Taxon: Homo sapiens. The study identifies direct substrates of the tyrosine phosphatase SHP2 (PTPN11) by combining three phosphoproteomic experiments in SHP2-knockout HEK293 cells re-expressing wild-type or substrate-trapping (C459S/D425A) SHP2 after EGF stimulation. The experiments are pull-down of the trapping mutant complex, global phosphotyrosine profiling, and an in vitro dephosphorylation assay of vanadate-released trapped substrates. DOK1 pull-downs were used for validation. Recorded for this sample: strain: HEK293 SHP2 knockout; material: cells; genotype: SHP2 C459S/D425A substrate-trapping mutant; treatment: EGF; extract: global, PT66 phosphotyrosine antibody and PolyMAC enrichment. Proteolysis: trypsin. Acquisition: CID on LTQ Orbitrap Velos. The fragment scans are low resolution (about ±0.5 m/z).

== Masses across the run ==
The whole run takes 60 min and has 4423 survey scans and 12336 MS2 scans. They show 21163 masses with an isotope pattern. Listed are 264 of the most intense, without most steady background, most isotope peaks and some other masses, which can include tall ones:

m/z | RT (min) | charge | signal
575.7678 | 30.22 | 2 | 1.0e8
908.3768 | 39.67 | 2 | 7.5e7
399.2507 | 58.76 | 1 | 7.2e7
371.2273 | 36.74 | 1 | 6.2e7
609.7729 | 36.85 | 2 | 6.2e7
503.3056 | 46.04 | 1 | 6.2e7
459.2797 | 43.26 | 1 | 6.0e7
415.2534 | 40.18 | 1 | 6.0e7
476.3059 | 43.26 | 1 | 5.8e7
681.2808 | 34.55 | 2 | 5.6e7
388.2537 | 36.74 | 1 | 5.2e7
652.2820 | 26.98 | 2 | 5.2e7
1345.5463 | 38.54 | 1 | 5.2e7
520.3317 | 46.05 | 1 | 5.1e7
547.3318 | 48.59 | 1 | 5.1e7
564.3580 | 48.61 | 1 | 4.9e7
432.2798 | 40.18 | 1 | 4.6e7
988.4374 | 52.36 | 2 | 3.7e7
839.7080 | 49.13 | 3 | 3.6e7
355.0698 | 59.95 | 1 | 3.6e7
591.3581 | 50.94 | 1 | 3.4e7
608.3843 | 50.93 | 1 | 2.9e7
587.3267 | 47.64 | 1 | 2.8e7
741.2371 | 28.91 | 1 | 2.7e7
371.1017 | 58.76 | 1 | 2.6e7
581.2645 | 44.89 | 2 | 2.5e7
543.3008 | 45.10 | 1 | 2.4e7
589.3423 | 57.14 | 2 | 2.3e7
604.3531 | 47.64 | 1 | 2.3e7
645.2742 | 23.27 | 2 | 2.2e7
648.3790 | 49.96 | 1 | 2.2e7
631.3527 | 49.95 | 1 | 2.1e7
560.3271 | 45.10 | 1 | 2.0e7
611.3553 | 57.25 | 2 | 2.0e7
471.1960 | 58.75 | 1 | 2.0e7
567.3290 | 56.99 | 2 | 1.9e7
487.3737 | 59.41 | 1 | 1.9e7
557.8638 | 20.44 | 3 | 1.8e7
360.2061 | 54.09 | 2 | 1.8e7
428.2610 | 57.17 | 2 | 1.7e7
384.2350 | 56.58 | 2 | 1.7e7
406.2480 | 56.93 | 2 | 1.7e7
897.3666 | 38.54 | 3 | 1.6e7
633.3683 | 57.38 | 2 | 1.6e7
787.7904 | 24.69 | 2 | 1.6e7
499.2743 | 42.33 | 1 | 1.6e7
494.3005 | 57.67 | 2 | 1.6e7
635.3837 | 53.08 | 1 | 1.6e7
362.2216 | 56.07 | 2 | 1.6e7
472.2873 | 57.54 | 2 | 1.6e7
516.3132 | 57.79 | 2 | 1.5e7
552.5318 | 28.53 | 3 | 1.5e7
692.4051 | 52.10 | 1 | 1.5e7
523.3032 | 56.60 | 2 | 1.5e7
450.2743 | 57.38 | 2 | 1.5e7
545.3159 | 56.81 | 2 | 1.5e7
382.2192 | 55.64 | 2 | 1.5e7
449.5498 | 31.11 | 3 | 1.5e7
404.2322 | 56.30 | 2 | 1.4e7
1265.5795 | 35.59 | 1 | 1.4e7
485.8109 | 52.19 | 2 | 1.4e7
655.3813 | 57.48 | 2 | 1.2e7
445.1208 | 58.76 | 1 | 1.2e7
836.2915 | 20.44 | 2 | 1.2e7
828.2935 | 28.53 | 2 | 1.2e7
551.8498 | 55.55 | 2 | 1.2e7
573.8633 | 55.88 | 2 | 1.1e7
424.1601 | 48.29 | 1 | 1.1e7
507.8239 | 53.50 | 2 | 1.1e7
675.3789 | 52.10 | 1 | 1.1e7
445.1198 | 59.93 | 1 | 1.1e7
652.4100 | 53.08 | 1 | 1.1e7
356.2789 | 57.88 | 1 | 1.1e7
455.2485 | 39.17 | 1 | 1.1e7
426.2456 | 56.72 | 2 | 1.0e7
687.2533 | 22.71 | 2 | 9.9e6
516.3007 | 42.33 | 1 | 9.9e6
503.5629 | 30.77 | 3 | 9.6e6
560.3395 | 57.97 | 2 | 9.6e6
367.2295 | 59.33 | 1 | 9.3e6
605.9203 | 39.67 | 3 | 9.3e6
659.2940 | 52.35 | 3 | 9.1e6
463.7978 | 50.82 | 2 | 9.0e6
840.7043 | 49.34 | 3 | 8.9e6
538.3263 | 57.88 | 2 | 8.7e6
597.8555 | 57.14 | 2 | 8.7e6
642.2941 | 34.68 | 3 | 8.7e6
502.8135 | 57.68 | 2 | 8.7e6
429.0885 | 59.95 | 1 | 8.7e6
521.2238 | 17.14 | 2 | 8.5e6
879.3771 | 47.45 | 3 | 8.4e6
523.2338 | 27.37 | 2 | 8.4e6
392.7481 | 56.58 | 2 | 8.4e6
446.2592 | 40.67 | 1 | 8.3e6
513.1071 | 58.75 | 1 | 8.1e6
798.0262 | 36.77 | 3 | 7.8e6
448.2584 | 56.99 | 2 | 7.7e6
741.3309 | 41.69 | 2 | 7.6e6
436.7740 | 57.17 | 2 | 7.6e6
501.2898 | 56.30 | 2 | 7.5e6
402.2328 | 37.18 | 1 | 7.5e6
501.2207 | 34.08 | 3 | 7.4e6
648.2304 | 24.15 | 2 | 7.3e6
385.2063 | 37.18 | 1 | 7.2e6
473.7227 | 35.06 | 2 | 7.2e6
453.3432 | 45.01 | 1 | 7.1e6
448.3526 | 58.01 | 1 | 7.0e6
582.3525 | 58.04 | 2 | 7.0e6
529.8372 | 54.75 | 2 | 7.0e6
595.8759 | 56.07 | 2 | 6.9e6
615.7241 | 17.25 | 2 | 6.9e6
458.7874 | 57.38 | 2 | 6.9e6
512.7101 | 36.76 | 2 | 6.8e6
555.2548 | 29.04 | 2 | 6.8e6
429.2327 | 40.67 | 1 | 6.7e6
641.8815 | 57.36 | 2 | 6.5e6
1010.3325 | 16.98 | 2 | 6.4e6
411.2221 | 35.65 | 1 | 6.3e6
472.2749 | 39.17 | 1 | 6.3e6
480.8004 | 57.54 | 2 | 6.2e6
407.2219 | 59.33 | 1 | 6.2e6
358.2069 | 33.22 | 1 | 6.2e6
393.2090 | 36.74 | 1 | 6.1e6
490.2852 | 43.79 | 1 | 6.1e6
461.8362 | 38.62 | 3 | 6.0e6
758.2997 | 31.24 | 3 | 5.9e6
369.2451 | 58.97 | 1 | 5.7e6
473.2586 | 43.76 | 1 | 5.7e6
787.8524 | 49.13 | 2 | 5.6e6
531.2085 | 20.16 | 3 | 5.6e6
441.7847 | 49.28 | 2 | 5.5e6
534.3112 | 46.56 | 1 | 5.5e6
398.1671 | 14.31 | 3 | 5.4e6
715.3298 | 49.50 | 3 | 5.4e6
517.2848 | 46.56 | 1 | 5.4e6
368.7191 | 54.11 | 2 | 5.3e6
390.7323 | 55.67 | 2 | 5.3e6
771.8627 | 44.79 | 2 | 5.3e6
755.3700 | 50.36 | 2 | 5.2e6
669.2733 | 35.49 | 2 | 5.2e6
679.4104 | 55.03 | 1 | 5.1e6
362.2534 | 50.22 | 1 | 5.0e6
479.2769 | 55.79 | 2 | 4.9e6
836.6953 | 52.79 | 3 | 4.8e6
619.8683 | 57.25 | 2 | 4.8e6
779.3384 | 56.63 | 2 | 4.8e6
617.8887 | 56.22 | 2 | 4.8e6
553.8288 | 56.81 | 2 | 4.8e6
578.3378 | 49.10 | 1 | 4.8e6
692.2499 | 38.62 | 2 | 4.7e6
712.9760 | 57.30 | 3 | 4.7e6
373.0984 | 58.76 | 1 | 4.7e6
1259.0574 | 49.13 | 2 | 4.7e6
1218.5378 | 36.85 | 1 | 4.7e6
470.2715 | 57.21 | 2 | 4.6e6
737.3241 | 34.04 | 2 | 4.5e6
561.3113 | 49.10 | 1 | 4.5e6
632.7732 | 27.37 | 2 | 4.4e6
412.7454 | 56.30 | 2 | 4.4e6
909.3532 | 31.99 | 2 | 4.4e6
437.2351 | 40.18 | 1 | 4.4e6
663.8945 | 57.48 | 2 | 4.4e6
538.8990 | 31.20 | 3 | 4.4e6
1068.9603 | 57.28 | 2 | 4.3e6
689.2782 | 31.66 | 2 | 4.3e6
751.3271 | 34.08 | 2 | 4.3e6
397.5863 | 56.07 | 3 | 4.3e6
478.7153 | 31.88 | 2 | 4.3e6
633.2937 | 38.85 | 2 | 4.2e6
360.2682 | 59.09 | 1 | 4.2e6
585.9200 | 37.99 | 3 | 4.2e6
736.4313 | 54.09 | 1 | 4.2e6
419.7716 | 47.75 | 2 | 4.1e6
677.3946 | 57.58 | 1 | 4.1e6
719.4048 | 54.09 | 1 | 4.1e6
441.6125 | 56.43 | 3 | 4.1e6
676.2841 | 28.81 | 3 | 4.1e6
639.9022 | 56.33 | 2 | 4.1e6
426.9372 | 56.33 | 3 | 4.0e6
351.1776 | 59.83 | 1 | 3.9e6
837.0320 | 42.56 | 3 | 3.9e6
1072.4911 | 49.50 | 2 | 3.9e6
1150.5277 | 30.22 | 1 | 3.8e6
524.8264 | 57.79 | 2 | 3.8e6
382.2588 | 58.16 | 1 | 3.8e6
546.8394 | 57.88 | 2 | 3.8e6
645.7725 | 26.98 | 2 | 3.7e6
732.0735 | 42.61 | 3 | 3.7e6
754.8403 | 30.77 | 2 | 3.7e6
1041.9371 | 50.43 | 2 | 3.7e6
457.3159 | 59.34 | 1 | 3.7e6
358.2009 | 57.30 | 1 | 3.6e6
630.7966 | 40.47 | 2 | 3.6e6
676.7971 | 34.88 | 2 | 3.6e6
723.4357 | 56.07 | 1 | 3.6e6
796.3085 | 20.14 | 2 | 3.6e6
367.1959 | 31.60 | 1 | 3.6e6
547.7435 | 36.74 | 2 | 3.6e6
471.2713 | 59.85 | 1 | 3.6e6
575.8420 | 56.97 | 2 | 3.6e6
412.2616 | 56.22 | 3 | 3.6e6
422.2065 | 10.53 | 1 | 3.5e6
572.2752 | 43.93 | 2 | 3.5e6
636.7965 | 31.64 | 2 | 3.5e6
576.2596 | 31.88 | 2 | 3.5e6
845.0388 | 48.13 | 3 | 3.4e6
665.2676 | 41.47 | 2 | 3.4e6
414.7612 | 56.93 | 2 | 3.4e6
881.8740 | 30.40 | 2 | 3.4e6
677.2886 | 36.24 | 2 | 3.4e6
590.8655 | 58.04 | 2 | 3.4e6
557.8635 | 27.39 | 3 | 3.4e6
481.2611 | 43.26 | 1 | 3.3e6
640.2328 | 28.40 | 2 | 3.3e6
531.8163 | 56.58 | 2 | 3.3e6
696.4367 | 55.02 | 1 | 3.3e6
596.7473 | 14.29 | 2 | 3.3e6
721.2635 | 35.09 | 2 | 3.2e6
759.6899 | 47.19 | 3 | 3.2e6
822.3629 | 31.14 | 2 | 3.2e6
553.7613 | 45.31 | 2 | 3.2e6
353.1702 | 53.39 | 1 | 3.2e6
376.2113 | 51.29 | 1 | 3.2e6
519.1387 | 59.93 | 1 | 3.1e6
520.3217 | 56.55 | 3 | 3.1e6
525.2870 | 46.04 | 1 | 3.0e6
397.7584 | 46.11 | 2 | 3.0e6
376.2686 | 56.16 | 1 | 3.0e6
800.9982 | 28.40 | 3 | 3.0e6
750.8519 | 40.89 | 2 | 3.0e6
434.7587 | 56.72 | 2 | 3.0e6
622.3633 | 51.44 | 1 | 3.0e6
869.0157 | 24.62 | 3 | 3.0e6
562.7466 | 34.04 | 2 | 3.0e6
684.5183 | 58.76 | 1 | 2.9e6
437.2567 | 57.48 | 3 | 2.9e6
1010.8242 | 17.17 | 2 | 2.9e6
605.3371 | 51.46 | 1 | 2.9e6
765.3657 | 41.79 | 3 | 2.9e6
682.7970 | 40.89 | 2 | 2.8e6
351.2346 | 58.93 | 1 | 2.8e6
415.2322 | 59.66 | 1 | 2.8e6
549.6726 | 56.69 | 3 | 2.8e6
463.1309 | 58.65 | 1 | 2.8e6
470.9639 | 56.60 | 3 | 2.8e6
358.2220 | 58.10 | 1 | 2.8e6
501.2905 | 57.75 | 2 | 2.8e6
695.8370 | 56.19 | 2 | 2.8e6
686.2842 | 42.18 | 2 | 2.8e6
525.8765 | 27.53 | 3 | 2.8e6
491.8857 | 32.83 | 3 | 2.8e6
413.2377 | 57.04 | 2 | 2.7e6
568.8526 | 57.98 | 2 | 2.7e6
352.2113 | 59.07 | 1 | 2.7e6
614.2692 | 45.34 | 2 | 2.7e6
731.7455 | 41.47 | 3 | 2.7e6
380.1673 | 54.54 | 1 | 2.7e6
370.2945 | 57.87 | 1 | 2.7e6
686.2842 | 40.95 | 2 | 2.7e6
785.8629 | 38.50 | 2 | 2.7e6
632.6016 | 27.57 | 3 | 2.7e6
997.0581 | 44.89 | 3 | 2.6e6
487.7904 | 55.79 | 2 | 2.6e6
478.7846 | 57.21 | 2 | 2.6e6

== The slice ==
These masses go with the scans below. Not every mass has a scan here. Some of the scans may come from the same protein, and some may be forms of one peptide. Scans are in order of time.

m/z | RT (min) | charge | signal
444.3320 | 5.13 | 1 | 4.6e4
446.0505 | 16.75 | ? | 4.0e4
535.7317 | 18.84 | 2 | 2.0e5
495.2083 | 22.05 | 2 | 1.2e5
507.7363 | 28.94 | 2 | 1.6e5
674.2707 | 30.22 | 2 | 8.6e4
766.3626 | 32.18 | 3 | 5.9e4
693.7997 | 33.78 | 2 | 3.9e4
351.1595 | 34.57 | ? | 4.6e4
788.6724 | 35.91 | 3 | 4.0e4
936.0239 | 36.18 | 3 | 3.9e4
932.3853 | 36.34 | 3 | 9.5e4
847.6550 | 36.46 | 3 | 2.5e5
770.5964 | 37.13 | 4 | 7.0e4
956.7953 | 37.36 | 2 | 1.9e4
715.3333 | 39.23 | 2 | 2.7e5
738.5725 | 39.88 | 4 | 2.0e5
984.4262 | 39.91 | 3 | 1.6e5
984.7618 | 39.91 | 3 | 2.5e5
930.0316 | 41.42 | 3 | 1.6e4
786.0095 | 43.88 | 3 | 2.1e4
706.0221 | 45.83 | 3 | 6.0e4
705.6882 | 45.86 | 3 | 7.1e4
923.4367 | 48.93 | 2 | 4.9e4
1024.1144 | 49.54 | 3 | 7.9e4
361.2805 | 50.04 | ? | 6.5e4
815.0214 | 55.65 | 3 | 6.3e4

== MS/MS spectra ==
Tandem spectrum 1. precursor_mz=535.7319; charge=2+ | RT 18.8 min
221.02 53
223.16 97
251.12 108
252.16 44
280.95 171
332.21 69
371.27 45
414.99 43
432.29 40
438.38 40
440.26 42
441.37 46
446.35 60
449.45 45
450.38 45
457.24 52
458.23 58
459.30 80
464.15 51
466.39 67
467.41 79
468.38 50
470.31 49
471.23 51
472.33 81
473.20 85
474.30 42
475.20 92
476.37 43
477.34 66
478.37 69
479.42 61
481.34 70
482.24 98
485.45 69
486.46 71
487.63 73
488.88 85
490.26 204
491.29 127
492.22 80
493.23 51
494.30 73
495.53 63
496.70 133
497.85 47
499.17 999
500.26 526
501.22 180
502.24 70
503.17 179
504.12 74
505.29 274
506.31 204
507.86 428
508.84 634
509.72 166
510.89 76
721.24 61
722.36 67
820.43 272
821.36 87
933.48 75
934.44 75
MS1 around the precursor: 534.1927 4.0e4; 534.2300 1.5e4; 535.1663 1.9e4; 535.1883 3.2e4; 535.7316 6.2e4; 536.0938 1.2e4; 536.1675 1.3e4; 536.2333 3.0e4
Peptide matches:
  HLVY[Phospho]ESDK	very likely
  HLVYES[Phospho]DK	long shot
Source protein: Reticulocalbin-1 (RCN1, Q15293)
Labelled peaks (best match):
| m/z | ion |
|---|---|
| 721.24 | y_5+ |
| 820.43 | y_6+ +V |
| 933.48 | y_7+ +L |
| 251.12 | b_2+ +HL |
| 722.36 | b_5+ +VY[Phospho]E |
| 223.16 | a_2+ |
| 821.36 | y_6+ M+1 |

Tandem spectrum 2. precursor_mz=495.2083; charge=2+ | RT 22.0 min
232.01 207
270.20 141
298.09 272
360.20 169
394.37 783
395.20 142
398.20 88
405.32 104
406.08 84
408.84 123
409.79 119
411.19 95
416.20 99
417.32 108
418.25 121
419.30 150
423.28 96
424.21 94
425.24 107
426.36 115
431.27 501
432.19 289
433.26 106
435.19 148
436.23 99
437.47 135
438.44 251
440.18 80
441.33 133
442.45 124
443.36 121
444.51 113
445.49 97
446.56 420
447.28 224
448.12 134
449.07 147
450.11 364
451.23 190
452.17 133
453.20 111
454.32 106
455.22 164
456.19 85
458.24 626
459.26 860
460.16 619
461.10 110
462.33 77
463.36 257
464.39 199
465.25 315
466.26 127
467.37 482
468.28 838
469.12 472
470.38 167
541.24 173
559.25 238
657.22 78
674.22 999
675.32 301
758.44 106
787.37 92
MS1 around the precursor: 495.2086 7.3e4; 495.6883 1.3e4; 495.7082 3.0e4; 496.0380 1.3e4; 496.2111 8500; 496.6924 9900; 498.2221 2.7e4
Peptide matches:
  DSLY[Phospho]AQGR	near certain
Source protein: Ribosomal protein eL42-like (RPL36AL, Q969Q0)
Labelled peaks:
| m/z | ion |
|---|---|
| 232.01 | y_2+ +GR |
| 360.20 | y_3+ +Q |
| 431.27 | y_4+ +A |
| 674.22 | y_5+ +Y[Phospho] |
| 787.37 | y_6+ +L |
| 394.37 | y_6++ |
| 559.25 | b_4+ |
| 657.22 | y_5-NH3+ |
| 298.09 | b_3-H2O+ |
| 675.32 | y_5+ M+1 |

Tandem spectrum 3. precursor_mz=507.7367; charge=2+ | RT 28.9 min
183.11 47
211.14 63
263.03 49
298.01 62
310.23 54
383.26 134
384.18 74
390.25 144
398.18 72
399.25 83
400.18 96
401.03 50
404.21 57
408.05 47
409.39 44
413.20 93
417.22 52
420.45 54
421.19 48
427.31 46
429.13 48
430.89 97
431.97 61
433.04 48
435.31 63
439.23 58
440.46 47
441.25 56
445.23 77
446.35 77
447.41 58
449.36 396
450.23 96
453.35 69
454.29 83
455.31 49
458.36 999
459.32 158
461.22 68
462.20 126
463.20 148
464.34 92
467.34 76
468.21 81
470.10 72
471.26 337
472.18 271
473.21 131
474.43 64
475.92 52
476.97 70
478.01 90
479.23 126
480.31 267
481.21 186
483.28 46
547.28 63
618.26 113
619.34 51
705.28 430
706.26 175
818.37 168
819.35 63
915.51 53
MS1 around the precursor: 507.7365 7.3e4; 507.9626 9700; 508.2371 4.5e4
Peptide matches:
  VPLSAY[Phospho]ER	near certain
Source protein: Serine/arginine repetitive matrix protein 2 (SRRM2, Q9UQ35)
Labelled peaks:
| m/z | ion |
|---|---|
| 547.28 | y_3+ +Y[Phospho]ER |
| 618.26 | y_4+ +A |
| 705.28 | y_5+ +S |
| 818.37 | y_6+ +L |
| 915.51 | y_7+ +P |
| 458.36 | y_7++ |
| 310.23 | b_3+ +VPL |
| 468.21 | b_5+ +SA |
| 449.36 | y_7-H2O++ |
| 619.34 | y_4+ M+1 |
| 706.26 | y_5+ M+1 |
| 819.35 | y_6+ M+1 |

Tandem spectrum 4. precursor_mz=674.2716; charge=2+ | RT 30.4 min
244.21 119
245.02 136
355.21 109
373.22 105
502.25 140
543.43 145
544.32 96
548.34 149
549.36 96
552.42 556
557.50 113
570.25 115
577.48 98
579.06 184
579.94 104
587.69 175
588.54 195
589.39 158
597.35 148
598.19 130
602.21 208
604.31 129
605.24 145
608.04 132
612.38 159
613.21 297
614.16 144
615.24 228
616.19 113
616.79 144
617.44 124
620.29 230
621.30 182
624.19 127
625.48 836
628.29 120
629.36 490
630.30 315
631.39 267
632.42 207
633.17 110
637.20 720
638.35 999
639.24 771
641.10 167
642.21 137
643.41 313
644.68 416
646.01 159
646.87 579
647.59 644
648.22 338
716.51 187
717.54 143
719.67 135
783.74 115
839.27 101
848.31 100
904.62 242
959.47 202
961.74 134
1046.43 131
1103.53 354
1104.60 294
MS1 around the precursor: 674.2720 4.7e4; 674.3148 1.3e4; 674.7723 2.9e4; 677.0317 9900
Peptide matches:
  DEGSY[Phospho]TLEEPK	near certain
Source protein: Syndecan-3 (SDC3, O75056)
Labelled peaks:
| m/z | ion |
|---|---|
| 244.21 | y_2+ +PK |
| 373.22 | y_3+ +E |
| 502.25 | y_4+ +E |
| 716.51 | y_6+ +TL |
| 959.47 | y_7+ +Y[Phospho] |
| 1046.43 | y_8+ +S |
| 1103.53 | y_9+ +G |
| 552.42 | y_9++ |
| 616.79 | y_10++ +E |
| 245.02 | b_2+ +DE |

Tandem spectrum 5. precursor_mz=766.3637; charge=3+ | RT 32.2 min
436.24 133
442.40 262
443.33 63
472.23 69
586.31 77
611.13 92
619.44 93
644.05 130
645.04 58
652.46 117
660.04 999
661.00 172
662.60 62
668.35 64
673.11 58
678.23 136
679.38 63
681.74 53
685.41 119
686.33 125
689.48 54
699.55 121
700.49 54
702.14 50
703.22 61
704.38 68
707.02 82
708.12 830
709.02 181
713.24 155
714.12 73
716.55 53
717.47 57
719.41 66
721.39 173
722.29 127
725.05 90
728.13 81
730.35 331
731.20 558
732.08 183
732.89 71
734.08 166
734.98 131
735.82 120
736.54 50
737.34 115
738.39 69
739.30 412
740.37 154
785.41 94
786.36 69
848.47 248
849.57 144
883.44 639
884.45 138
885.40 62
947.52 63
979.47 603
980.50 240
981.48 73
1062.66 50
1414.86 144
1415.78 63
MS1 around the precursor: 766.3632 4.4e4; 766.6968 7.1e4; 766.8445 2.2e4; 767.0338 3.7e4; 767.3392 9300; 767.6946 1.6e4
Peptide matches:
  LQQQHSEQPPLQPS[Phospho]PVM[Oxidation]TR	likely
  LQQQHSEQPPLQPSPVM[Oxidation]T[Phospho]R	long shot
Source protein: Torsin-1A-interacting protein 1 (TOR1AIP1, Q5JTV8)
Labelled peaks (best match):
| m/z | ion |
|---|---|
| 619.44 | y_5+ |
| 883.44 | y_7+ +PS[Phospho] |
| 442.40 | y_7++ |
| 660.04 | y_11++ |
| 686.33 | y_17+++ |
| 979.47 | b_8+ |
| 644.05 | b_11++ +PPL |
| 1414.86 | b_12+ +Q |
| 708.12 | b_12++ |
| 785.41 | y_7-H3PO4+ |
| 739.30 | y_13-H3PO4++ |
| 704.38 | b_6-H2O+ |
| 611.13 | y_11-H3PO4++ or y_10++ |
| 734.08 | prec-H3PO4+++ |
| 884.45 | y_7+ M+1 |
| 980.50 | b_8+ M+1 |
| 1415.78 | b_12+ M+1 |

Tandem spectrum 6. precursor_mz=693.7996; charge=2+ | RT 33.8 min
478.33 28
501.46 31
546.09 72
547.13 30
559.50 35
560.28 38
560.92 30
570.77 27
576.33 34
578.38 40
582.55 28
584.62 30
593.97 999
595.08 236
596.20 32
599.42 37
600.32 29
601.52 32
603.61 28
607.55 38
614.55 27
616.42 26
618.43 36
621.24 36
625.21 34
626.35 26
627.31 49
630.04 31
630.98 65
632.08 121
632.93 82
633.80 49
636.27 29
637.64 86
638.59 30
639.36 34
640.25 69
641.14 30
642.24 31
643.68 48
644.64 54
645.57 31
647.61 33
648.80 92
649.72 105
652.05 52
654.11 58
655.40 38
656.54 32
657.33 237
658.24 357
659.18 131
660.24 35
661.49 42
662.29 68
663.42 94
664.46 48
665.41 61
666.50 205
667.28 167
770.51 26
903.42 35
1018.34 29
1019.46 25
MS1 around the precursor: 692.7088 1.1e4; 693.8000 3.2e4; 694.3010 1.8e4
Peptide matches:
  LSPADDELY[Phospho]QR	very likely
Source protein: NADH dehydrogenase [ubiquinone] 1 alpha subcomplex assembly factor 3 (NDUFAF3, Q9BU61)
Labelled peaks:
| m/z | ion |
|---|---|
| 546.09 | y_3+ +Y[Phospho]QR |
| 903.42 | y_6+ +DEL |
| 1018.34 | y_7+ +D |
| 593.97 | y_9++ +PA |
| 637.64 | y_10++ +S |
| 599.42 | b_6+ |
| 547.13 | y_3+ M+1 |

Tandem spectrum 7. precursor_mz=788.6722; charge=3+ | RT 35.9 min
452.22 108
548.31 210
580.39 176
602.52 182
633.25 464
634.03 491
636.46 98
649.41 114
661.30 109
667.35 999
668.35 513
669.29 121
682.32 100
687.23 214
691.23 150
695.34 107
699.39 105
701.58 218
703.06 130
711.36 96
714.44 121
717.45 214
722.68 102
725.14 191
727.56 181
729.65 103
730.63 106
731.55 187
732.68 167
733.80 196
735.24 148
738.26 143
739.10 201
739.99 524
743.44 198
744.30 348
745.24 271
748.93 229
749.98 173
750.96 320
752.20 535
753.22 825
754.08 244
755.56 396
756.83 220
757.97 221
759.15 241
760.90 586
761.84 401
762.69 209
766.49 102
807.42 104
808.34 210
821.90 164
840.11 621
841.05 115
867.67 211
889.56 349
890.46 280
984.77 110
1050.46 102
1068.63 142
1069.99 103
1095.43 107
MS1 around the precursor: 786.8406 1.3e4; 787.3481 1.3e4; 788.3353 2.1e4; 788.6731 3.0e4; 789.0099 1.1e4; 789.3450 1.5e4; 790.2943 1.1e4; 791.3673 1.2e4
Peptide matches:
  QIDSS[Phospho]PVGGETDETTVSQNYR with an M+1 precursor	toss-up
  QIDS[Phospho]SPVGGETDETTVSQNYR with an M+1 precursor	long shot
Source protein: Protein transport protein Sec16A (SEC16A, O15027), if the peptide is right
Labelled peaks (best match):
| m/z | ion |
|---|---|
| 452.22 | y_3+ +NYR |
| 580.39 | y_4+ +Q |
| 667.35 | y_5+ +S |
| 807.42 | b_7+ |
| 1050.46 | b_10+ +GGE |
| 634.03 | b_12++ +TD |
| 748.93 | b_14++ +ET |
| 691.23 | b_6-NH3+ |
| 739.99 | b_14-H2O++ |
| 840.11 | b_16-H2O++ |
| 649.41 | b_13-H3PO4++ or y_5-H2O+ |
| 766.49 | y_6+ or b_8-H3PO4+ |
| 755.56 | prec-H3PO4+++ |
| 668.35 | y_5+ M+1 |

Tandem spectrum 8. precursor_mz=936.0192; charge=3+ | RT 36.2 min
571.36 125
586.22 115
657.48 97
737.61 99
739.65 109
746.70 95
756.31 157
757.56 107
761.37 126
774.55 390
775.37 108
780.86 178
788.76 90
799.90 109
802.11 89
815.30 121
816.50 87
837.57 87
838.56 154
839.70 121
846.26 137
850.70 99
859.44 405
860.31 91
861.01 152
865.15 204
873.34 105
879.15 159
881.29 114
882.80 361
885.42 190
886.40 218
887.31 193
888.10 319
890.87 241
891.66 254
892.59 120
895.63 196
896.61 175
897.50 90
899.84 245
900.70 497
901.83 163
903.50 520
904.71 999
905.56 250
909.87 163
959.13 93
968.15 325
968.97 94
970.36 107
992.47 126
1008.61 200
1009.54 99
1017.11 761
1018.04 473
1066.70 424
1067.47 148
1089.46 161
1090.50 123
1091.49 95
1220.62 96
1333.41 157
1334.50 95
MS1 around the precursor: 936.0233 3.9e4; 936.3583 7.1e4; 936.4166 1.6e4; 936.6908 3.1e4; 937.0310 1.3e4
Peptide matches:
  TEDESLVENNDNIDETEGS[Phospho]EEDDK	very likely
Source protein: Isoform 2 of Nuclear autoantigenic sperm protein (NASP, P49321-2)
Labelled peaks:
| m/z | ion |
|---|---|
| 859.44 | y_7+ |
| 1089.46 | y_9+ +TE |
| 1333.41 | y_11+ +DE |
| 780.86 | y_13++ +NI |
| 838.56 | y_14++ +D |
| 895.63 | y_15++ +N |
| 1017.11 | y_17++ +EN |
| 1066.70 | y_18++ +V |
| 774.55 | b_7+ |
| 737.61 | b_13++ |
| 761.37 | y_7-H3PO4+ |
| 968.15 | y_17-H3PO4++ |
| 885.42 | b_8-H2O+ |
| 775.37 | b_7+ M+1 |
| 860.31 | y_7+ M+1 |
| 1090.50 | y_9+ M+1 |
| 1334.50 | y_11+ M+1 |

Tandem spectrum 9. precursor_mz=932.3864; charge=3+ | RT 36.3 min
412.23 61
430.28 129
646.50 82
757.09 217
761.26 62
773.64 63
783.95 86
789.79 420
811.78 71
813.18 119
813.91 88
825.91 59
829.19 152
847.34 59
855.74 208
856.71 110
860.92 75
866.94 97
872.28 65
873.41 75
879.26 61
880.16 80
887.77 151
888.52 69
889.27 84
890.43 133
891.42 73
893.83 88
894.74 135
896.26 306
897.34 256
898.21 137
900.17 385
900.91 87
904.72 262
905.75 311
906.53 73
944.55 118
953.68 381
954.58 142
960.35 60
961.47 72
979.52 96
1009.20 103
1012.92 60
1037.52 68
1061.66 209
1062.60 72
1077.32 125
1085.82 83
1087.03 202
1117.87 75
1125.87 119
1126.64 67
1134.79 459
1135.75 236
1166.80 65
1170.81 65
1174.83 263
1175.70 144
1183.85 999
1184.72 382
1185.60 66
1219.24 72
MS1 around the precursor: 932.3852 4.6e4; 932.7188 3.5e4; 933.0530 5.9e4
Peptide matches:
  GEGDAPFSEPGTTSTQRPS[Phospho]S[Phospho]PETATK	toss-up
  GEGDAPFSEPGTTSTQRPSS[Phospho]PETAT[Phospho]K	long shot
  GEGDAPFSEPGTTSTQRPSS[Phospho]PET[Phospho]ATK	long shot
  GEGDAPFSEPGTTS[Phospho]TQRPSS[Phospho]PETATK	long shot
Source protein: Serine/arginine repetitive matrix protein 2 (SRRM2, Q9UQ35), if the peptide is right
Labelled peaks (best match):
| m/z | ion |
|---|---|
| 646.50 | y_6+ |
| 1077.32 | y_9+ +PS[Phospho]S[Phospho] |
| 825.91 | y_14++ |
| 953.68 | y_17++ +PGT |
| 1061.66 | y_19++ +SE |
| 1183.85 | y_21++ +PF |
| 789.79 | y_21+++ |
| 1219.24 | y_22++ +A |
| 430.28 | b_5+ |
| 761.26 | b_8+ +PFS |
| 890.43 | b_9+ +E |
| 979.52 | y_9-H3PO4+ |
| 1009.20 | y_18-H2O++ |
| 412.23 | b_5-H2O+ |
| 813.18 | y_22+++ or y_7+ |
| 904.72 | y_17-H3PO4++ or y_16++ |
| 1134.79 | y_21-H3PO4++ or y_20++ |
| 900.17 | prec-H3PO4+++ |
| 891.42 | b_9+ M+1 |

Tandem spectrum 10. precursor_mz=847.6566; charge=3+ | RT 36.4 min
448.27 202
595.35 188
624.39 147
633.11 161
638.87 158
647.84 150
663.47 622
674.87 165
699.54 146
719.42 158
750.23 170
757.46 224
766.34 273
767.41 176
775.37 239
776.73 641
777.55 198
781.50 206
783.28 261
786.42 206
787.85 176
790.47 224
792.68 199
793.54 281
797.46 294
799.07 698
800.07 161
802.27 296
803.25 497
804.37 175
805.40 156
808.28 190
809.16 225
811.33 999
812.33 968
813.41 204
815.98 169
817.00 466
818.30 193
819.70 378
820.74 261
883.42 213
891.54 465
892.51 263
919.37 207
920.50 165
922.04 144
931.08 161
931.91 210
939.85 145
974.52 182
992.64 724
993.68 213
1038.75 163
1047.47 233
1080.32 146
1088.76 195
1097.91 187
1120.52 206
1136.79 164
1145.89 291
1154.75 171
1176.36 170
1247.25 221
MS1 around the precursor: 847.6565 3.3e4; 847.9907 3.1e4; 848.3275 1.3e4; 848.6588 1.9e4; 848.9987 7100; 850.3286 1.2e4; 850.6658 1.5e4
Peptide matches:
  DS[Phospho]HS[Phospho]SEEDEASSQTDLSQTISK	long shot
  DS[Phospho]HSS[Phospho]EEDEASSQTDLSQTISK	long shot
  DSHS[Phospho]S[Phospho]EEDEASSQTDLSQTISK	long shot
Source protein: Torsin-1A-interacting protein 1 (TOR1AIP1, Q5JTV8)
Labelled peaks (best match):
| m/z | ion |
|---|---|
| 448.27 | y_4+ |
| 663.47 | y_6+ +SQ |
| 891.54 | y_8+ +DL |
| 992.64 | y_9+ +T |
| 647.84 | y_12++ +SSQ |
| 803.25 | b_6+ |
| 1176.36 | b_9+ +EDE |
| 624.39 | b_10++ +A |
| 775.37 | b_13++ +SSQ |
| 883.42 | b_15++ +TD |
| 939.85 | b_16++ +L |
| 1097.91 | b_19++ +SQT |
| 1154.75 | b_20++ +I |
| 817.00 | b_14-H2O++ |
| 931.08 | b_16-H2O++ |
| 974.52 | b_17-H2O++ or y_9-H2O+ |
| 1047.47 | b_18++ or b_8+ |
| 804.37 | b_6+ M+1 |
| 892.51 | y_8+ M+1 |
| 993.68 | y_9+ M+1 |

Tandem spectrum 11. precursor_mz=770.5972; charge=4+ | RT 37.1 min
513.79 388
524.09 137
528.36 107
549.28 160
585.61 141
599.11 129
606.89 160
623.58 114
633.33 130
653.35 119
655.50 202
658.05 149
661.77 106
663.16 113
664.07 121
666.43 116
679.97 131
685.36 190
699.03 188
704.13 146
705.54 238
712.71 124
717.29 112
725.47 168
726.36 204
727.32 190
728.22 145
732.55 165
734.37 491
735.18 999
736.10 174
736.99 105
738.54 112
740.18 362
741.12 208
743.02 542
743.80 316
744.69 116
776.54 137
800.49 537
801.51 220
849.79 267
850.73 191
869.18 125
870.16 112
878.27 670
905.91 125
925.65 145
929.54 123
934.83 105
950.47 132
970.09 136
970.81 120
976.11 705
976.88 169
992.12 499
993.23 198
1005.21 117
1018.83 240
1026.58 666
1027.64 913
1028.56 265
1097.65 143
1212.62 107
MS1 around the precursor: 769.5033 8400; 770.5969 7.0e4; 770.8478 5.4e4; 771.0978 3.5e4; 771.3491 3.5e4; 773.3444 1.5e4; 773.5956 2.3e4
Peptide matches:
  GPPDHEEHLY[Phospho]VNTQGLDAPEPEDSPKK	very likely
Source protein: SHC-transforming protein 2 (SHC2, P98077)
Labelled peaks:
| m/z | ion |
|---|---|
| 800.49 | y_7+ |
| 929.54 | y_8+ +E |
| 1026.58 | y_9+ +P |
| 513.79 | y_9++ |
| 1097.65 | y_10+ +A |
| 1212.62 | y_11+ +D |
| 976.11 | y_25+++ |
| 633.33 | b_6+ |
| 735.18 | b_12++ |
| 878.27 | b_15++ +TQG |
| 992.12 | b_17++ +LD |
| 1027.64 | b_18++ +A |
| 685.36 | y_6-H2O+ or b_18+++ |
| 801.51 | y_7+ M+1 |

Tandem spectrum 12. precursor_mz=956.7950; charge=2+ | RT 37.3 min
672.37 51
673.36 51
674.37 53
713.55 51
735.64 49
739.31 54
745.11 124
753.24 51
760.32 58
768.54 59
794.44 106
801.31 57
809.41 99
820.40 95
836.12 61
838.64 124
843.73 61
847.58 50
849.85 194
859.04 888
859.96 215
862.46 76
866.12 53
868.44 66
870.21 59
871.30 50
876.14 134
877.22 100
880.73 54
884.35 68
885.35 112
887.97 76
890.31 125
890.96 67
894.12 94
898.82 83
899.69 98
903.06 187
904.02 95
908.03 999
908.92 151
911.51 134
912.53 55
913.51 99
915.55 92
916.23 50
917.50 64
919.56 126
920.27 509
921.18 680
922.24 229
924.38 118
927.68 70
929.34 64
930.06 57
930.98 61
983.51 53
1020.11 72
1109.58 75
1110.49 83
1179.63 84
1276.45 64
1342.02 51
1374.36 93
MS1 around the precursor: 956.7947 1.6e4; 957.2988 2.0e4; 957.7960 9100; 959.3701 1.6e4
Peptide matches: no reliable match

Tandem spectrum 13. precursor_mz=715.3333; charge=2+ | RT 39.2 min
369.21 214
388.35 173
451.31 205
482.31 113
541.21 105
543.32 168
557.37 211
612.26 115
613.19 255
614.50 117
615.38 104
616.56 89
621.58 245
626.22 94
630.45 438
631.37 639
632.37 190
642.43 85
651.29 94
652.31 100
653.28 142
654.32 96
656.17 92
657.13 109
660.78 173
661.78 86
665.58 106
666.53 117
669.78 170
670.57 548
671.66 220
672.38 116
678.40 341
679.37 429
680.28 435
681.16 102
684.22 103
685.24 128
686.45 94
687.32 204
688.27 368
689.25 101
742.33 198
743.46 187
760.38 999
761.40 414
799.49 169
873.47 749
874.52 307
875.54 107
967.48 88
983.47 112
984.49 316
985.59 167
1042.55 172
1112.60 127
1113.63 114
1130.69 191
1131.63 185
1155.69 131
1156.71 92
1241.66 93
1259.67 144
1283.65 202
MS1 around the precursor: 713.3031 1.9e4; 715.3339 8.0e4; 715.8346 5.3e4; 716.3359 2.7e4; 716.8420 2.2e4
Peptide matches:
  AVEEQIEY[Phospho]LQK	near certain
Source protein: E3 ubiquitin-protein ligase BRE1A (RNF20, Q5VTR2)
Labelled peaks:
| m/z | ion |
|---|---|
| 388.35 | y_3+ +LQK |
| 631.37 | y_4+ +Y[Phospho] |
| 760.38 | y_5+ +E |
| 873.47 | y_6+ +I |
| 1130.69 | y_8+ +EQ |
| 1259.67 | y_9+ +E |
| 630.45 | y_9++ |
| 680.28 | y_10++ +V |
| 557.37 | b_5+ |
| 670.57 | b_6+ +I |
| 799.49 | b_7+ +E |
| 1042.55 | b_8+ +Y[Phospho] |
| 1155.69 | b_9+ +L |
| 1283.65 | b_10+ +Q |
| 984.49 | y_7-NH3+ |
| 1112.60 | y_8-H2O+ |
| 1241.66 | y_9-H2O+ |
| 632.37 | y_4+ M+1 |
| 671.66 | b_6+ M+1 |
| 761.40 | y_5+ M+1 |
| 874.52 | y_6+ M+1 |
| 985.59 | y_7-NH3+ M+1 |
| 1156.71 | b_9+ M+1 |

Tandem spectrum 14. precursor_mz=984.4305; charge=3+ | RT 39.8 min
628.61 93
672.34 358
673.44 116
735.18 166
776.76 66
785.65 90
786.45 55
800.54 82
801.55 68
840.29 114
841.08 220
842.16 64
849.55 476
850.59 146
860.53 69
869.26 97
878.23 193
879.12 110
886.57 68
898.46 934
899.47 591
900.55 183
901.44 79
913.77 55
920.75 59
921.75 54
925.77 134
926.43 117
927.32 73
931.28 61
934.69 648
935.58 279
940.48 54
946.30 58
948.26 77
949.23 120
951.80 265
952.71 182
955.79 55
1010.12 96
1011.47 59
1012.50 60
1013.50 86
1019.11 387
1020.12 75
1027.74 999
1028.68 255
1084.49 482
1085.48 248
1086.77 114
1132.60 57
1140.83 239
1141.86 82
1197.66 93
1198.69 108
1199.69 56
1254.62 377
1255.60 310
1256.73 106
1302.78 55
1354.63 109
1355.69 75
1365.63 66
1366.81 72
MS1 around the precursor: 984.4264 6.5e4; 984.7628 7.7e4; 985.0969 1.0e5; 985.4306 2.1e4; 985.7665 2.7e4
Relative to scan 11, this peptide measures about 128.09 Da lighter. Shared peaks include scan 11's b_15++ and b_18++. Moved by the same mass: scan 11's y_7+ to 672.34 (y_6+ here), y_9+ to 898.46 (y_8+ here), y_11+ to 1084.49 (y_10+ here).
Peptide matches:
  GPPDHEEHLY[Phospho]VNTQGLDAPEPEDSPK	very likely
Source protein: SHC-transforming protein 2 (SHC2, P98077)
Labelled peaks:
| m/z | ion |
|---|---|
| 672.34 | y_6+ |
| 898.46 | y_8+ +PE |
| 1084.49 | y_10+ +DA |
| 1197.66 | y_11+ +L |
| 1254.62 | y_12+ +G |
| 1012.50 | b_9+ |
| 785.65 | b_13++ |
| 849.55 | b_14++ +Q |
| 878.23 | b_15++ +G |
| 934.69 | b_16++ +L |
| 1027.74 | b_18++ +DA |
| 1140.83 | b_20++ +PE |
| 1365.63 | y_13-NH3+ |
| 1354.63 | b_11+ or b_24++ |
| 673.44 | y_6+ M+1 |
| 1085.48 | y_10+ M+1 |

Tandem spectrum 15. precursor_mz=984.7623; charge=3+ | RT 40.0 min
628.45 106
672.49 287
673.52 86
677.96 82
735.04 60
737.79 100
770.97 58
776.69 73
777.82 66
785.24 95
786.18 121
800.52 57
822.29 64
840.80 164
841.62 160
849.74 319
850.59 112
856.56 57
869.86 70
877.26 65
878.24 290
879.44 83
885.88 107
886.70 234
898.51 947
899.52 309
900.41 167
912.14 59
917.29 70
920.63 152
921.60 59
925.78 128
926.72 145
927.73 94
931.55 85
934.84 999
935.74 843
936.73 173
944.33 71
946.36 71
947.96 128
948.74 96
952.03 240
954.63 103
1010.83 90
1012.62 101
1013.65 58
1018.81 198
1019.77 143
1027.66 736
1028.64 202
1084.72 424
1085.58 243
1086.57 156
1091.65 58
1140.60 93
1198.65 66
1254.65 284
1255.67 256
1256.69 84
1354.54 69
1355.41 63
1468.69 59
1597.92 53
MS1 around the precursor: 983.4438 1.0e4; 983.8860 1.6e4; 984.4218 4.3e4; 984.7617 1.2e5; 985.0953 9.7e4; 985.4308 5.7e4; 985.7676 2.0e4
Peptide matches:
  GPPDHEEHLY[Phospho]VNTQGLDAPEPEDSPK with an M+1 precursor	very likely
Source protein: SHC-transforming protein 2 (SHC2, P98077)
Labelled peaks:
| m/z | ion |
|---|---|
| 672.49 | y_6+ |
| 898.51 | y_8+ +PE |
| 1084.72 | y_10+ +DA |
| 1254.65 | y_12+ +GL |
| 1597.92 | y_15+ +NTQ |
| 1012.62 | b_9+ |
| 677.96 | b_11++ +Y[Phospho]V |
| 1468.69 | b_12+ +N |
| 735.04 | b_12++ |
| 849.74 | b_14++ +TQ |
| 878.24 | b_15++ +G |
| 934.84 | b_16++ +L |
| 1140.60 | b_20++ |
| 776.69 | b_13-H2O++ |
| 925.78 | b_16-H2O++ |
| 673.52 | y_6+ M+1 |
| 1013.65 | b_9+ M+1 |
| 1085.58 | y_10+ M+1 |

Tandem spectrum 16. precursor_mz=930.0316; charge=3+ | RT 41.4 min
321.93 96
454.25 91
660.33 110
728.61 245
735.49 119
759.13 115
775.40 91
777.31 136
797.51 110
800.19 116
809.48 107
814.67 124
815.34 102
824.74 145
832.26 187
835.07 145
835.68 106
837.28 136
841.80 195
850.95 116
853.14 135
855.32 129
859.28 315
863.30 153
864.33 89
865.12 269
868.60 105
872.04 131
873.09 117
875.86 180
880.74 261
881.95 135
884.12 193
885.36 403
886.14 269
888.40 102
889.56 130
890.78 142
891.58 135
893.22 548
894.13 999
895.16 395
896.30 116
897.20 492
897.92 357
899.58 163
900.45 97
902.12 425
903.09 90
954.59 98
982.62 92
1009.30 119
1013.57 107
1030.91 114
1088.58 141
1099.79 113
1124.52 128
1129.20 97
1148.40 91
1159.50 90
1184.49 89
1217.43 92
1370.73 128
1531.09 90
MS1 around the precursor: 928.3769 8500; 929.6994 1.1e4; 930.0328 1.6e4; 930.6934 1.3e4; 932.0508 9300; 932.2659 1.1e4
Peptide matches:
  KQETAAVC[+58.0055]GET[+79.9663]DEEAGES[+79.9663]GGEGIFR	very likely
Source protein: Proline-rich protein 12 (PRR12, Q9ULL5)
Labelled peaks:
| m/z | ion |
|---|---|
| 735.49 | y_7+ |
| 1088.58 | y_10+ +GES[+79.9663] |
| 1159.50 | y_11+ +A |
| 1030.91 | y_18++ |
| 728.61 | b_7+ |
| 889.56 | b_8+ +C[+58.0055] |
| 815.34 | b_14++ |
| 850.95 | b_15++ +A |
| 885.36 | y_8-NH3+ |
| 1013.57 | y_9-H2O+ |
| 660.33 | y_13-H3PO4++ or y_6-H2O+ |
| 897.20 | prec-H3PO4+++ |

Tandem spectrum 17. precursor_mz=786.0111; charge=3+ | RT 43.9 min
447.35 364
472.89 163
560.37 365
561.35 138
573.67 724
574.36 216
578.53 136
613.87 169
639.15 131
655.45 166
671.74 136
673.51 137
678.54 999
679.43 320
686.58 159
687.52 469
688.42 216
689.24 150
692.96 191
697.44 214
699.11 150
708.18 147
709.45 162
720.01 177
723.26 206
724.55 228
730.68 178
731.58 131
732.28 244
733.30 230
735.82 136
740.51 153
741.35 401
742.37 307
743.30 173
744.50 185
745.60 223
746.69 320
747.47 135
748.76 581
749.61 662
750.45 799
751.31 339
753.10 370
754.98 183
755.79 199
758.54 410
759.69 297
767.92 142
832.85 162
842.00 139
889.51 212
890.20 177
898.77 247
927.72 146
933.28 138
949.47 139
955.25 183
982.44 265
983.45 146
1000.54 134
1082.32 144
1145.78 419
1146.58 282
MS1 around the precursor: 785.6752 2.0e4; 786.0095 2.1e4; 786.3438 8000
Peptide matches:
  FQSDSSSY[Phospho]PTVDSNSLLGQSR with an M+1 precursor	toss-up
  FQS[Phospho]DSSSYPTVDSNSLLGQSR with an M+1 precursor	long shot
  FQSDSS[Phospho]SYPTVDSNSLLGQSR with an M+1 precursor	long shot
  FQSDS[Phospho]SSYPTVDSNSLLGQSR with an M+1 precursor	long shot
Source protein: Serine/arginine repetitive matrix protein 2 (SRRM2, Q9UQ35), if the peptide is right
Labelled peaks (best match):
| m/z | ion |
|---|---|
| 447.35 | y_4+ |
| 560.37 | y_5+ +L |
| 673.51 | y_6+ +L |
| 639.15 | y_12++ |
| 687.52 | y_13++ +P |
| 982.44 | b_8+ |
| 741.35 | b_13++ |
| 842.00 | b_15++ +NS |
| 898.77 | b_16++ +L |
| 955.25 | b_17++ +L |
| 655.45 | y_6-H2O+ |
| 561.35 | y_5+ M+1 |
| 983.45 | b_8+ M+1 |

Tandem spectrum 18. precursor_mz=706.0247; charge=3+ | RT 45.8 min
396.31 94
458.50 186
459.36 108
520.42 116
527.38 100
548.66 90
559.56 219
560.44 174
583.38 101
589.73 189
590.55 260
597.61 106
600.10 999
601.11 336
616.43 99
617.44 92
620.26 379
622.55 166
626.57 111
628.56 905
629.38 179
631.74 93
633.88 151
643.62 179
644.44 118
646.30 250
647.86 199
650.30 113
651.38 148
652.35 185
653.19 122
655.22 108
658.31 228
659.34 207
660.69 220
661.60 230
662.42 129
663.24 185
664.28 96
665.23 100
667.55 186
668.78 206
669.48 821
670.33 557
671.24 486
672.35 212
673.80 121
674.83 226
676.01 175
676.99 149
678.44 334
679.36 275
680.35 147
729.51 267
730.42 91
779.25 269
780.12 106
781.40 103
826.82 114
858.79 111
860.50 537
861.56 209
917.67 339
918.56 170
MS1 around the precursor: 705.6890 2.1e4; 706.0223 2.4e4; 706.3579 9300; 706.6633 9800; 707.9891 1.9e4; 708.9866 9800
Peptide matches:
  LREQYGLGPY[Phospho]EAVTPLTK with an M+1 precursor	very likely
Source protein: TP53-binding protein 1 (TP53BP1, Q12888)
Labelled peaks:
| m/z | ion |
|---|---|
| 458.50 | y_4+ |
| 559.56 | y_5+ +T |
| 658.31 | y_6+ +V |
| 600.10 | y_10++ |
| 628.56 | y_11++ +G |
| 527.38 | b_4+ |
| 860.50 | b_7+ +YGL |
| 917.67 | b_8+ +G |
| 729.51 | y_7+ or b_12++ |
| 861.56 | b_7+ M+1 |
| 918.56 | b_8+ M+1 |

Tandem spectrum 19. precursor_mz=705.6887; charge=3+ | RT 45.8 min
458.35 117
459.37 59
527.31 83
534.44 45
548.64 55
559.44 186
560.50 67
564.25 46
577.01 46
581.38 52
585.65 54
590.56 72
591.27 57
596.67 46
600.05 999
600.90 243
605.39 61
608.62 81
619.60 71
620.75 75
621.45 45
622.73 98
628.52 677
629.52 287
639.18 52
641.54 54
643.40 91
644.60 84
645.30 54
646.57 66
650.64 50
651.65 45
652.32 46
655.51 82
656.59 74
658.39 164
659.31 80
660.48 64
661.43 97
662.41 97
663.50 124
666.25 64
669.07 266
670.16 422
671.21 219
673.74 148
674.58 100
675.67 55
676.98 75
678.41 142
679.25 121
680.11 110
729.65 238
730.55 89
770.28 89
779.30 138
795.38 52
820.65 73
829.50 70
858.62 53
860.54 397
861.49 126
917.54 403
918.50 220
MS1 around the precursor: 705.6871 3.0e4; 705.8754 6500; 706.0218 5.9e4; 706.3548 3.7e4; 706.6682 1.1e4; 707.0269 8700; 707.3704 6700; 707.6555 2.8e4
Peptide matches:
  LREQYGLGPY[Phospho]EAVTPLTK	very likely
Source protein: TP53-binding protein 1 (TP53BP1, Q12888)
Labelled peaks:
| m/z | ion |
|---|---|
| 458.35 | y_4+ |
| 559.44 | y_5+ +T |
| 658.39 | y_6+ +V |
| 858.62 | y_8+ +EA |
| 600.05 | y_10++ +PY[Phospho] |
| 628.52 | y_11++ +G |
| 527.31 | b_4+ |
| 860.54 | b_7+ +YGL |
| 917.54 | b_8+ +G |
| 829.50 | b_14++ |
| 729.65 | b_12++ or y_7+ |
| 560.50 | y_5+ M+1 |
| 659.31 | y_6+ M+1 |
| 861.49 | b_7+ M+1 |
| 918.50 | b_8+ M+1 |

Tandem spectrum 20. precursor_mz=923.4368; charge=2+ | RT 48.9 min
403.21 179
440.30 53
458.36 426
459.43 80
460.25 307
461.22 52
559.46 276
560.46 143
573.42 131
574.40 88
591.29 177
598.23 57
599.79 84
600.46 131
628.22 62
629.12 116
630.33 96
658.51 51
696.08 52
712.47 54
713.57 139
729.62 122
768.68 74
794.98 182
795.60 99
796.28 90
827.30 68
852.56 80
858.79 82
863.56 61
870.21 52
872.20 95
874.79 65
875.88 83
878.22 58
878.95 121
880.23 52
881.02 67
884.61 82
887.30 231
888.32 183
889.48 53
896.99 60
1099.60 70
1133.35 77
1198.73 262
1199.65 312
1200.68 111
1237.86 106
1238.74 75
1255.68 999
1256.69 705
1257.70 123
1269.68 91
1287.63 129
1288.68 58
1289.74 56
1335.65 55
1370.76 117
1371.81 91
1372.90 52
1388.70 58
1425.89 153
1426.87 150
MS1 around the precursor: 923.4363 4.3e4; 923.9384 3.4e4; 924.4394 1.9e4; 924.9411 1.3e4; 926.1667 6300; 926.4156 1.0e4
Compared with scan 19, the neutral mass is about 269.19 Da lighter. Recurring here: scan 19's y_4+, y_5+, y_6+ and y_10++. Moved by the same mass: scan 19's b_7+ to 591.29 (b_5+ here).
Peptide matches:
  EQYGLGPY[Phospho]EAVTPLTK	near certain
Source protein: TP53-binding protein 1 (TP53BP1, Q12888)
Labelled peaks:
| m/z | ion |
|---|---|
| 458.36 | y_4+ |
| 559.46 | y_5+ +T |
| 658.51 | y_6+ +V |
| 729.62 | y_7+ +A |
| 1198.73 | y_10+ +PY[Phospho]E |
| 599.79 | y_10++ |
| 1255.68 | y_11+ +G |
| 1425.89 | y_13+ +GL |
| 713.57 | y_13++ |
| 794.98 | y_14++ +Y |
| 591.29 | b_5+ |
| 1287.63 | b_11+ |
| 1388.70 | b_12+ +T |
| 440.30 | y_4-H2O+ |
| 712.47 | y_7-NH3+ |
| 403.21 | b_3-H2O+ |
| 460.25 | b_4-H2O+ |
| 573.42 | b_5-H2O+ |
| 1099.60 | b_9-H2O+ |
| 1269.68 | b_11-H2O+ |
| 459.43 | y_4+ M+1 |
| 1256.69 | y_11+ M+1 |
| 1288.68 | b_11+ M+1 |
| 1426.87 | y_13+ M+1 |

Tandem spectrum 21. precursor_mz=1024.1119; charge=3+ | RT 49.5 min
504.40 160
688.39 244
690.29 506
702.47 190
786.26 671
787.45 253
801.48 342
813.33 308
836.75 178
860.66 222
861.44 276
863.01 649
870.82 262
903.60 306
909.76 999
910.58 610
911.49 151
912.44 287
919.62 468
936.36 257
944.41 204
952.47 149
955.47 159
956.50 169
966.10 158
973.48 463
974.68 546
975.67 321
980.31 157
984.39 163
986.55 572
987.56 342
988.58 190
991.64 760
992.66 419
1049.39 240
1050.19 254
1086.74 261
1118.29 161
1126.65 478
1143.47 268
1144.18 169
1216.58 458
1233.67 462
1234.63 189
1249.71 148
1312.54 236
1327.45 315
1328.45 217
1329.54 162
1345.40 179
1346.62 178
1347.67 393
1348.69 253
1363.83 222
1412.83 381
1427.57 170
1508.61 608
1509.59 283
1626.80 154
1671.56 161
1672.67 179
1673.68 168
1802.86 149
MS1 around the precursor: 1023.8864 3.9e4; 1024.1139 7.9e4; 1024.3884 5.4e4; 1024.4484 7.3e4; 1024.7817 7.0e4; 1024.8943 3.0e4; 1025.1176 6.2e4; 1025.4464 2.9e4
Peptide matches:
  FVPAENDSILM[Oxidation]NPAQDGEVQLS[Phospho]QNDDK	near certain
Source protein: TP53-binding protein 1 (TP53BP1, Q12888)
Labelled peaks:
| m/z | ion |
|---|---|
| 786.26 | y_6+ |
| 1126.65 | y_9+ +VQL |
| 1312.54 | y_11+ +GE |
| 1427.57 | y_12+ +D |
| 1626.80 | y_14+ +AQ |
| 919.62 | y_16++ +NP |
| 1049.39 | y_18++ +LM[Oxidation] |
| 1412.83 | y_25++ |
| 973.48 | b_9+ |
| 1233.67 | b_11+ +LM[Oxidation] |
| 1086.74 | b_20++ |
| 1143.47 | b_21++ +L |
| 688.39 | y_6-H3PO4+ |
| 801.48 | y_7-H3PO4+ |
| 955.47 | b_9-H2O+ |
| 956.50 | b_9-NH3+ |
| 1216.58 | b_11-NH3+ |
| 984.39 | y_17-NH3++ or y_17-H2O++ |
| 1347.67 | b_12+ or b_24++ |
| 991.64 | prec-H3PO4+++ |
| 787.45 | y_6+ M+1 |
| 1234.63 | b_11+ M+1 |

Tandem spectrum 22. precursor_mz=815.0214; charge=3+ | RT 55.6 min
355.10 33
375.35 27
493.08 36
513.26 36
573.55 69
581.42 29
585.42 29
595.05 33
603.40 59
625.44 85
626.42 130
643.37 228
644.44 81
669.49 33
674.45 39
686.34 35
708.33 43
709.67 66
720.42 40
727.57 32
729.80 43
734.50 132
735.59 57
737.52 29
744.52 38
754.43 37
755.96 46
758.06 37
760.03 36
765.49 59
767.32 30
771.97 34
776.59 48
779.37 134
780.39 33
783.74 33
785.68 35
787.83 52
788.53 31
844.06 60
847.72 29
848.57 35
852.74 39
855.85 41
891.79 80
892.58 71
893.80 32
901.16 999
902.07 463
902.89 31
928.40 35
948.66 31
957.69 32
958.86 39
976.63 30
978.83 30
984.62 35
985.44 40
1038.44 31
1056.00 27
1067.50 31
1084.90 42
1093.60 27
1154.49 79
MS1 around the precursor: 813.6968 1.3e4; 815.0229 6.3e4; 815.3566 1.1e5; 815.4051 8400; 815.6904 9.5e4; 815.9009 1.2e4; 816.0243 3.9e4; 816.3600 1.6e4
Peptide matches:
  EQNSALPTSS[Phospho]QDEELMEVVEK	very likely
  EQNSALPTS[Phospho]SQDEELMEVVEK	long shot
  EQNSALPT[Phospho]SSQDEELMEVVEK	long shot
Source protein: Serine/arginine repetitive matrix protein 2 (SRRM2, Q9UQ35)
Labelled peaks (best match):
| m/z | ion |
|---|---|
| 375.35 | y_3+ +VEK |
| 901.16 | y_15++ |
| 1093.60 | y_19++ |
| 643.37 | b_6+ |
| 928.40 | b_9+ +PTS |
| 891.79 | y_15-H2O++ |
| 625.44 | b_6-H2O+ |
| 626.42 | b_6-NH3+ |
| 734.50 | y_6+ or b_13++ |
| 644.44 | b_6+ M+1 |

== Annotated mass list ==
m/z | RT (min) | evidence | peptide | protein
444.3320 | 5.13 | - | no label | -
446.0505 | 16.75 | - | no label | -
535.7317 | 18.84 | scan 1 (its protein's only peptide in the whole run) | HLVY[Phospho]ESDK (site uncertain) | RCN1 (rests on one peptide)
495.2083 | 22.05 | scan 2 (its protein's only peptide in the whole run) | DSLY[Phospho]AQGR | RPL36AL (rests on one peptide)
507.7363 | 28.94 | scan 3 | VPLSAY[Phospho]ER | SRRM2
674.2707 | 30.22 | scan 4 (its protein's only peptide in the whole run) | DEGSY[Phospho]TLEEPK | SDC3 (rests on one peptide)
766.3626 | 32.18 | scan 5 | LQQQHSEQPPLQPS[Phospho]PVM[Oxidation]TR (site uncertain) | TOR1AIP1
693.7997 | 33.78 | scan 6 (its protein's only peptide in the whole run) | LSPADDELY[Phospho]QR | NDUFAF3 (rests on one peptide)
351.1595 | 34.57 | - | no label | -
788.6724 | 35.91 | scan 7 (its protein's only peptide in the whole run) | QIDSS[Phospho]PVGGETDETTVSQNYR with an M+1 precursor (uncertain) | SEC16A, if the peptide is right (rests on one peptide)
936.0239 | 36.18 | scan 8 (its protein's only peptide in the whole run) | TEDESLVENNDNIDETEGS[Phospho]EEDDK | NASP (rests on one peptide)
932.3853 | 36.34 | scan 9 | GEGDAPFSEPGTTSTQRPS[Phospho]S[Phospho]PETATK (only a guess) | SRRM2, if the peptide is right
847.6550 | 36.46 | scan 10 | DS[Phospho]HS[Phospho]SEEDEASSQTDLSQTISK (site uncertain) | TOR1AIP1
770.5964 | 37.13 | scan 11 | GPPDHEEHLY[Phospho]VNTQGLDAPEPEDSPKK | SHC2
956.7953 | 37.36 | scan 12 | no label | -
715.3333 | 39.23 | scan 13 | AVEEQIEY[Phospho]LQK | RNF20
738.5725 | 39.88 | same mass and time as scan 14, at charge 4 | GPPDHEEHLY[Phospho]VNTQGLDAPEPEDSPK | SHC2
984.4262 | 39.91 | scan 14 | GPPDHEEHLY[Phospho]VNTQGLDAPEPEDSPK | SHC2
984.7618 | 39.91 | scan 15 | GPPDHEEHLY[Phospho]VNTQGLDAPEPEDSPK with an M+1 precursor | SHC2
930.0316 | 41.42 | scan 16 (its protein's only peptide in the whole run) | KQETAAVC[+58.0055]GET[+79.9663]DEEAGES[+79.9663]GGEGIFR | PRR12 (rests on one peptide)
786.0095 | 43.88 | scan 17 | FQSDSSSY[Phospho]PTVDSNSLLGQSR with an M+1 precursor (only a guess) | SRRM2, if the peptide is right
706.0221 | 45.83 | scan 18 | LREQYGLGPY[Phospho]EAVTPLTK with an M+1 precursor | TP53BP1
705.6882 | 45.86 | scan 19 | LREQYGLGPY[Phospho]EAVTPLTK | TP53BP1
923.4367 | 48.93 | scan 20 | EQYGLGPY[Phospho]EAVTPLTK | TP53BP1
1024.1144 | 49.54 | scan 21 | FVPAENDSILM[Oxidation]NPAQDGEVQLS[Phospho]QNDDK | TP53BP1
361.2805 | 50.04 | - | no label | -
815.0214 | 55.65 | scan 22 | EQNSALPTSS[Phospho]QDEELMEVVEK (site uncertain) | SRRM2

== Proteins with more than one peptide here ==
- Scans 3 and 22: 2 peptides of Serine/arginine repetitive matrix protein 2 (SRRM2, Q9UQ35). These scans cover residues 1224-1244 and 2385-2392 of its 2752 residues. Scans 9 and 17 may belong here too.
- Scans 5 and 10: 2 peptides of Torsin-1A-interacting protein 1 (TOR1AIP1, Q5JTV8). These scans cover residues 130-148 and 153-174 of its 583 residues.
- Scans 11, 14 and 15: 2 peptides of SHC-transforming protein 2 (SHC2, P98077). These scans cover residues 405-431 of its 582 residues.
- Scans 18, 19, 20 and 21: 3 peptides of TP53-binding protein 1 (TP53BP1, Q12888). These scans cover residues 559-585 and 1596-1613 of its 1972 residues.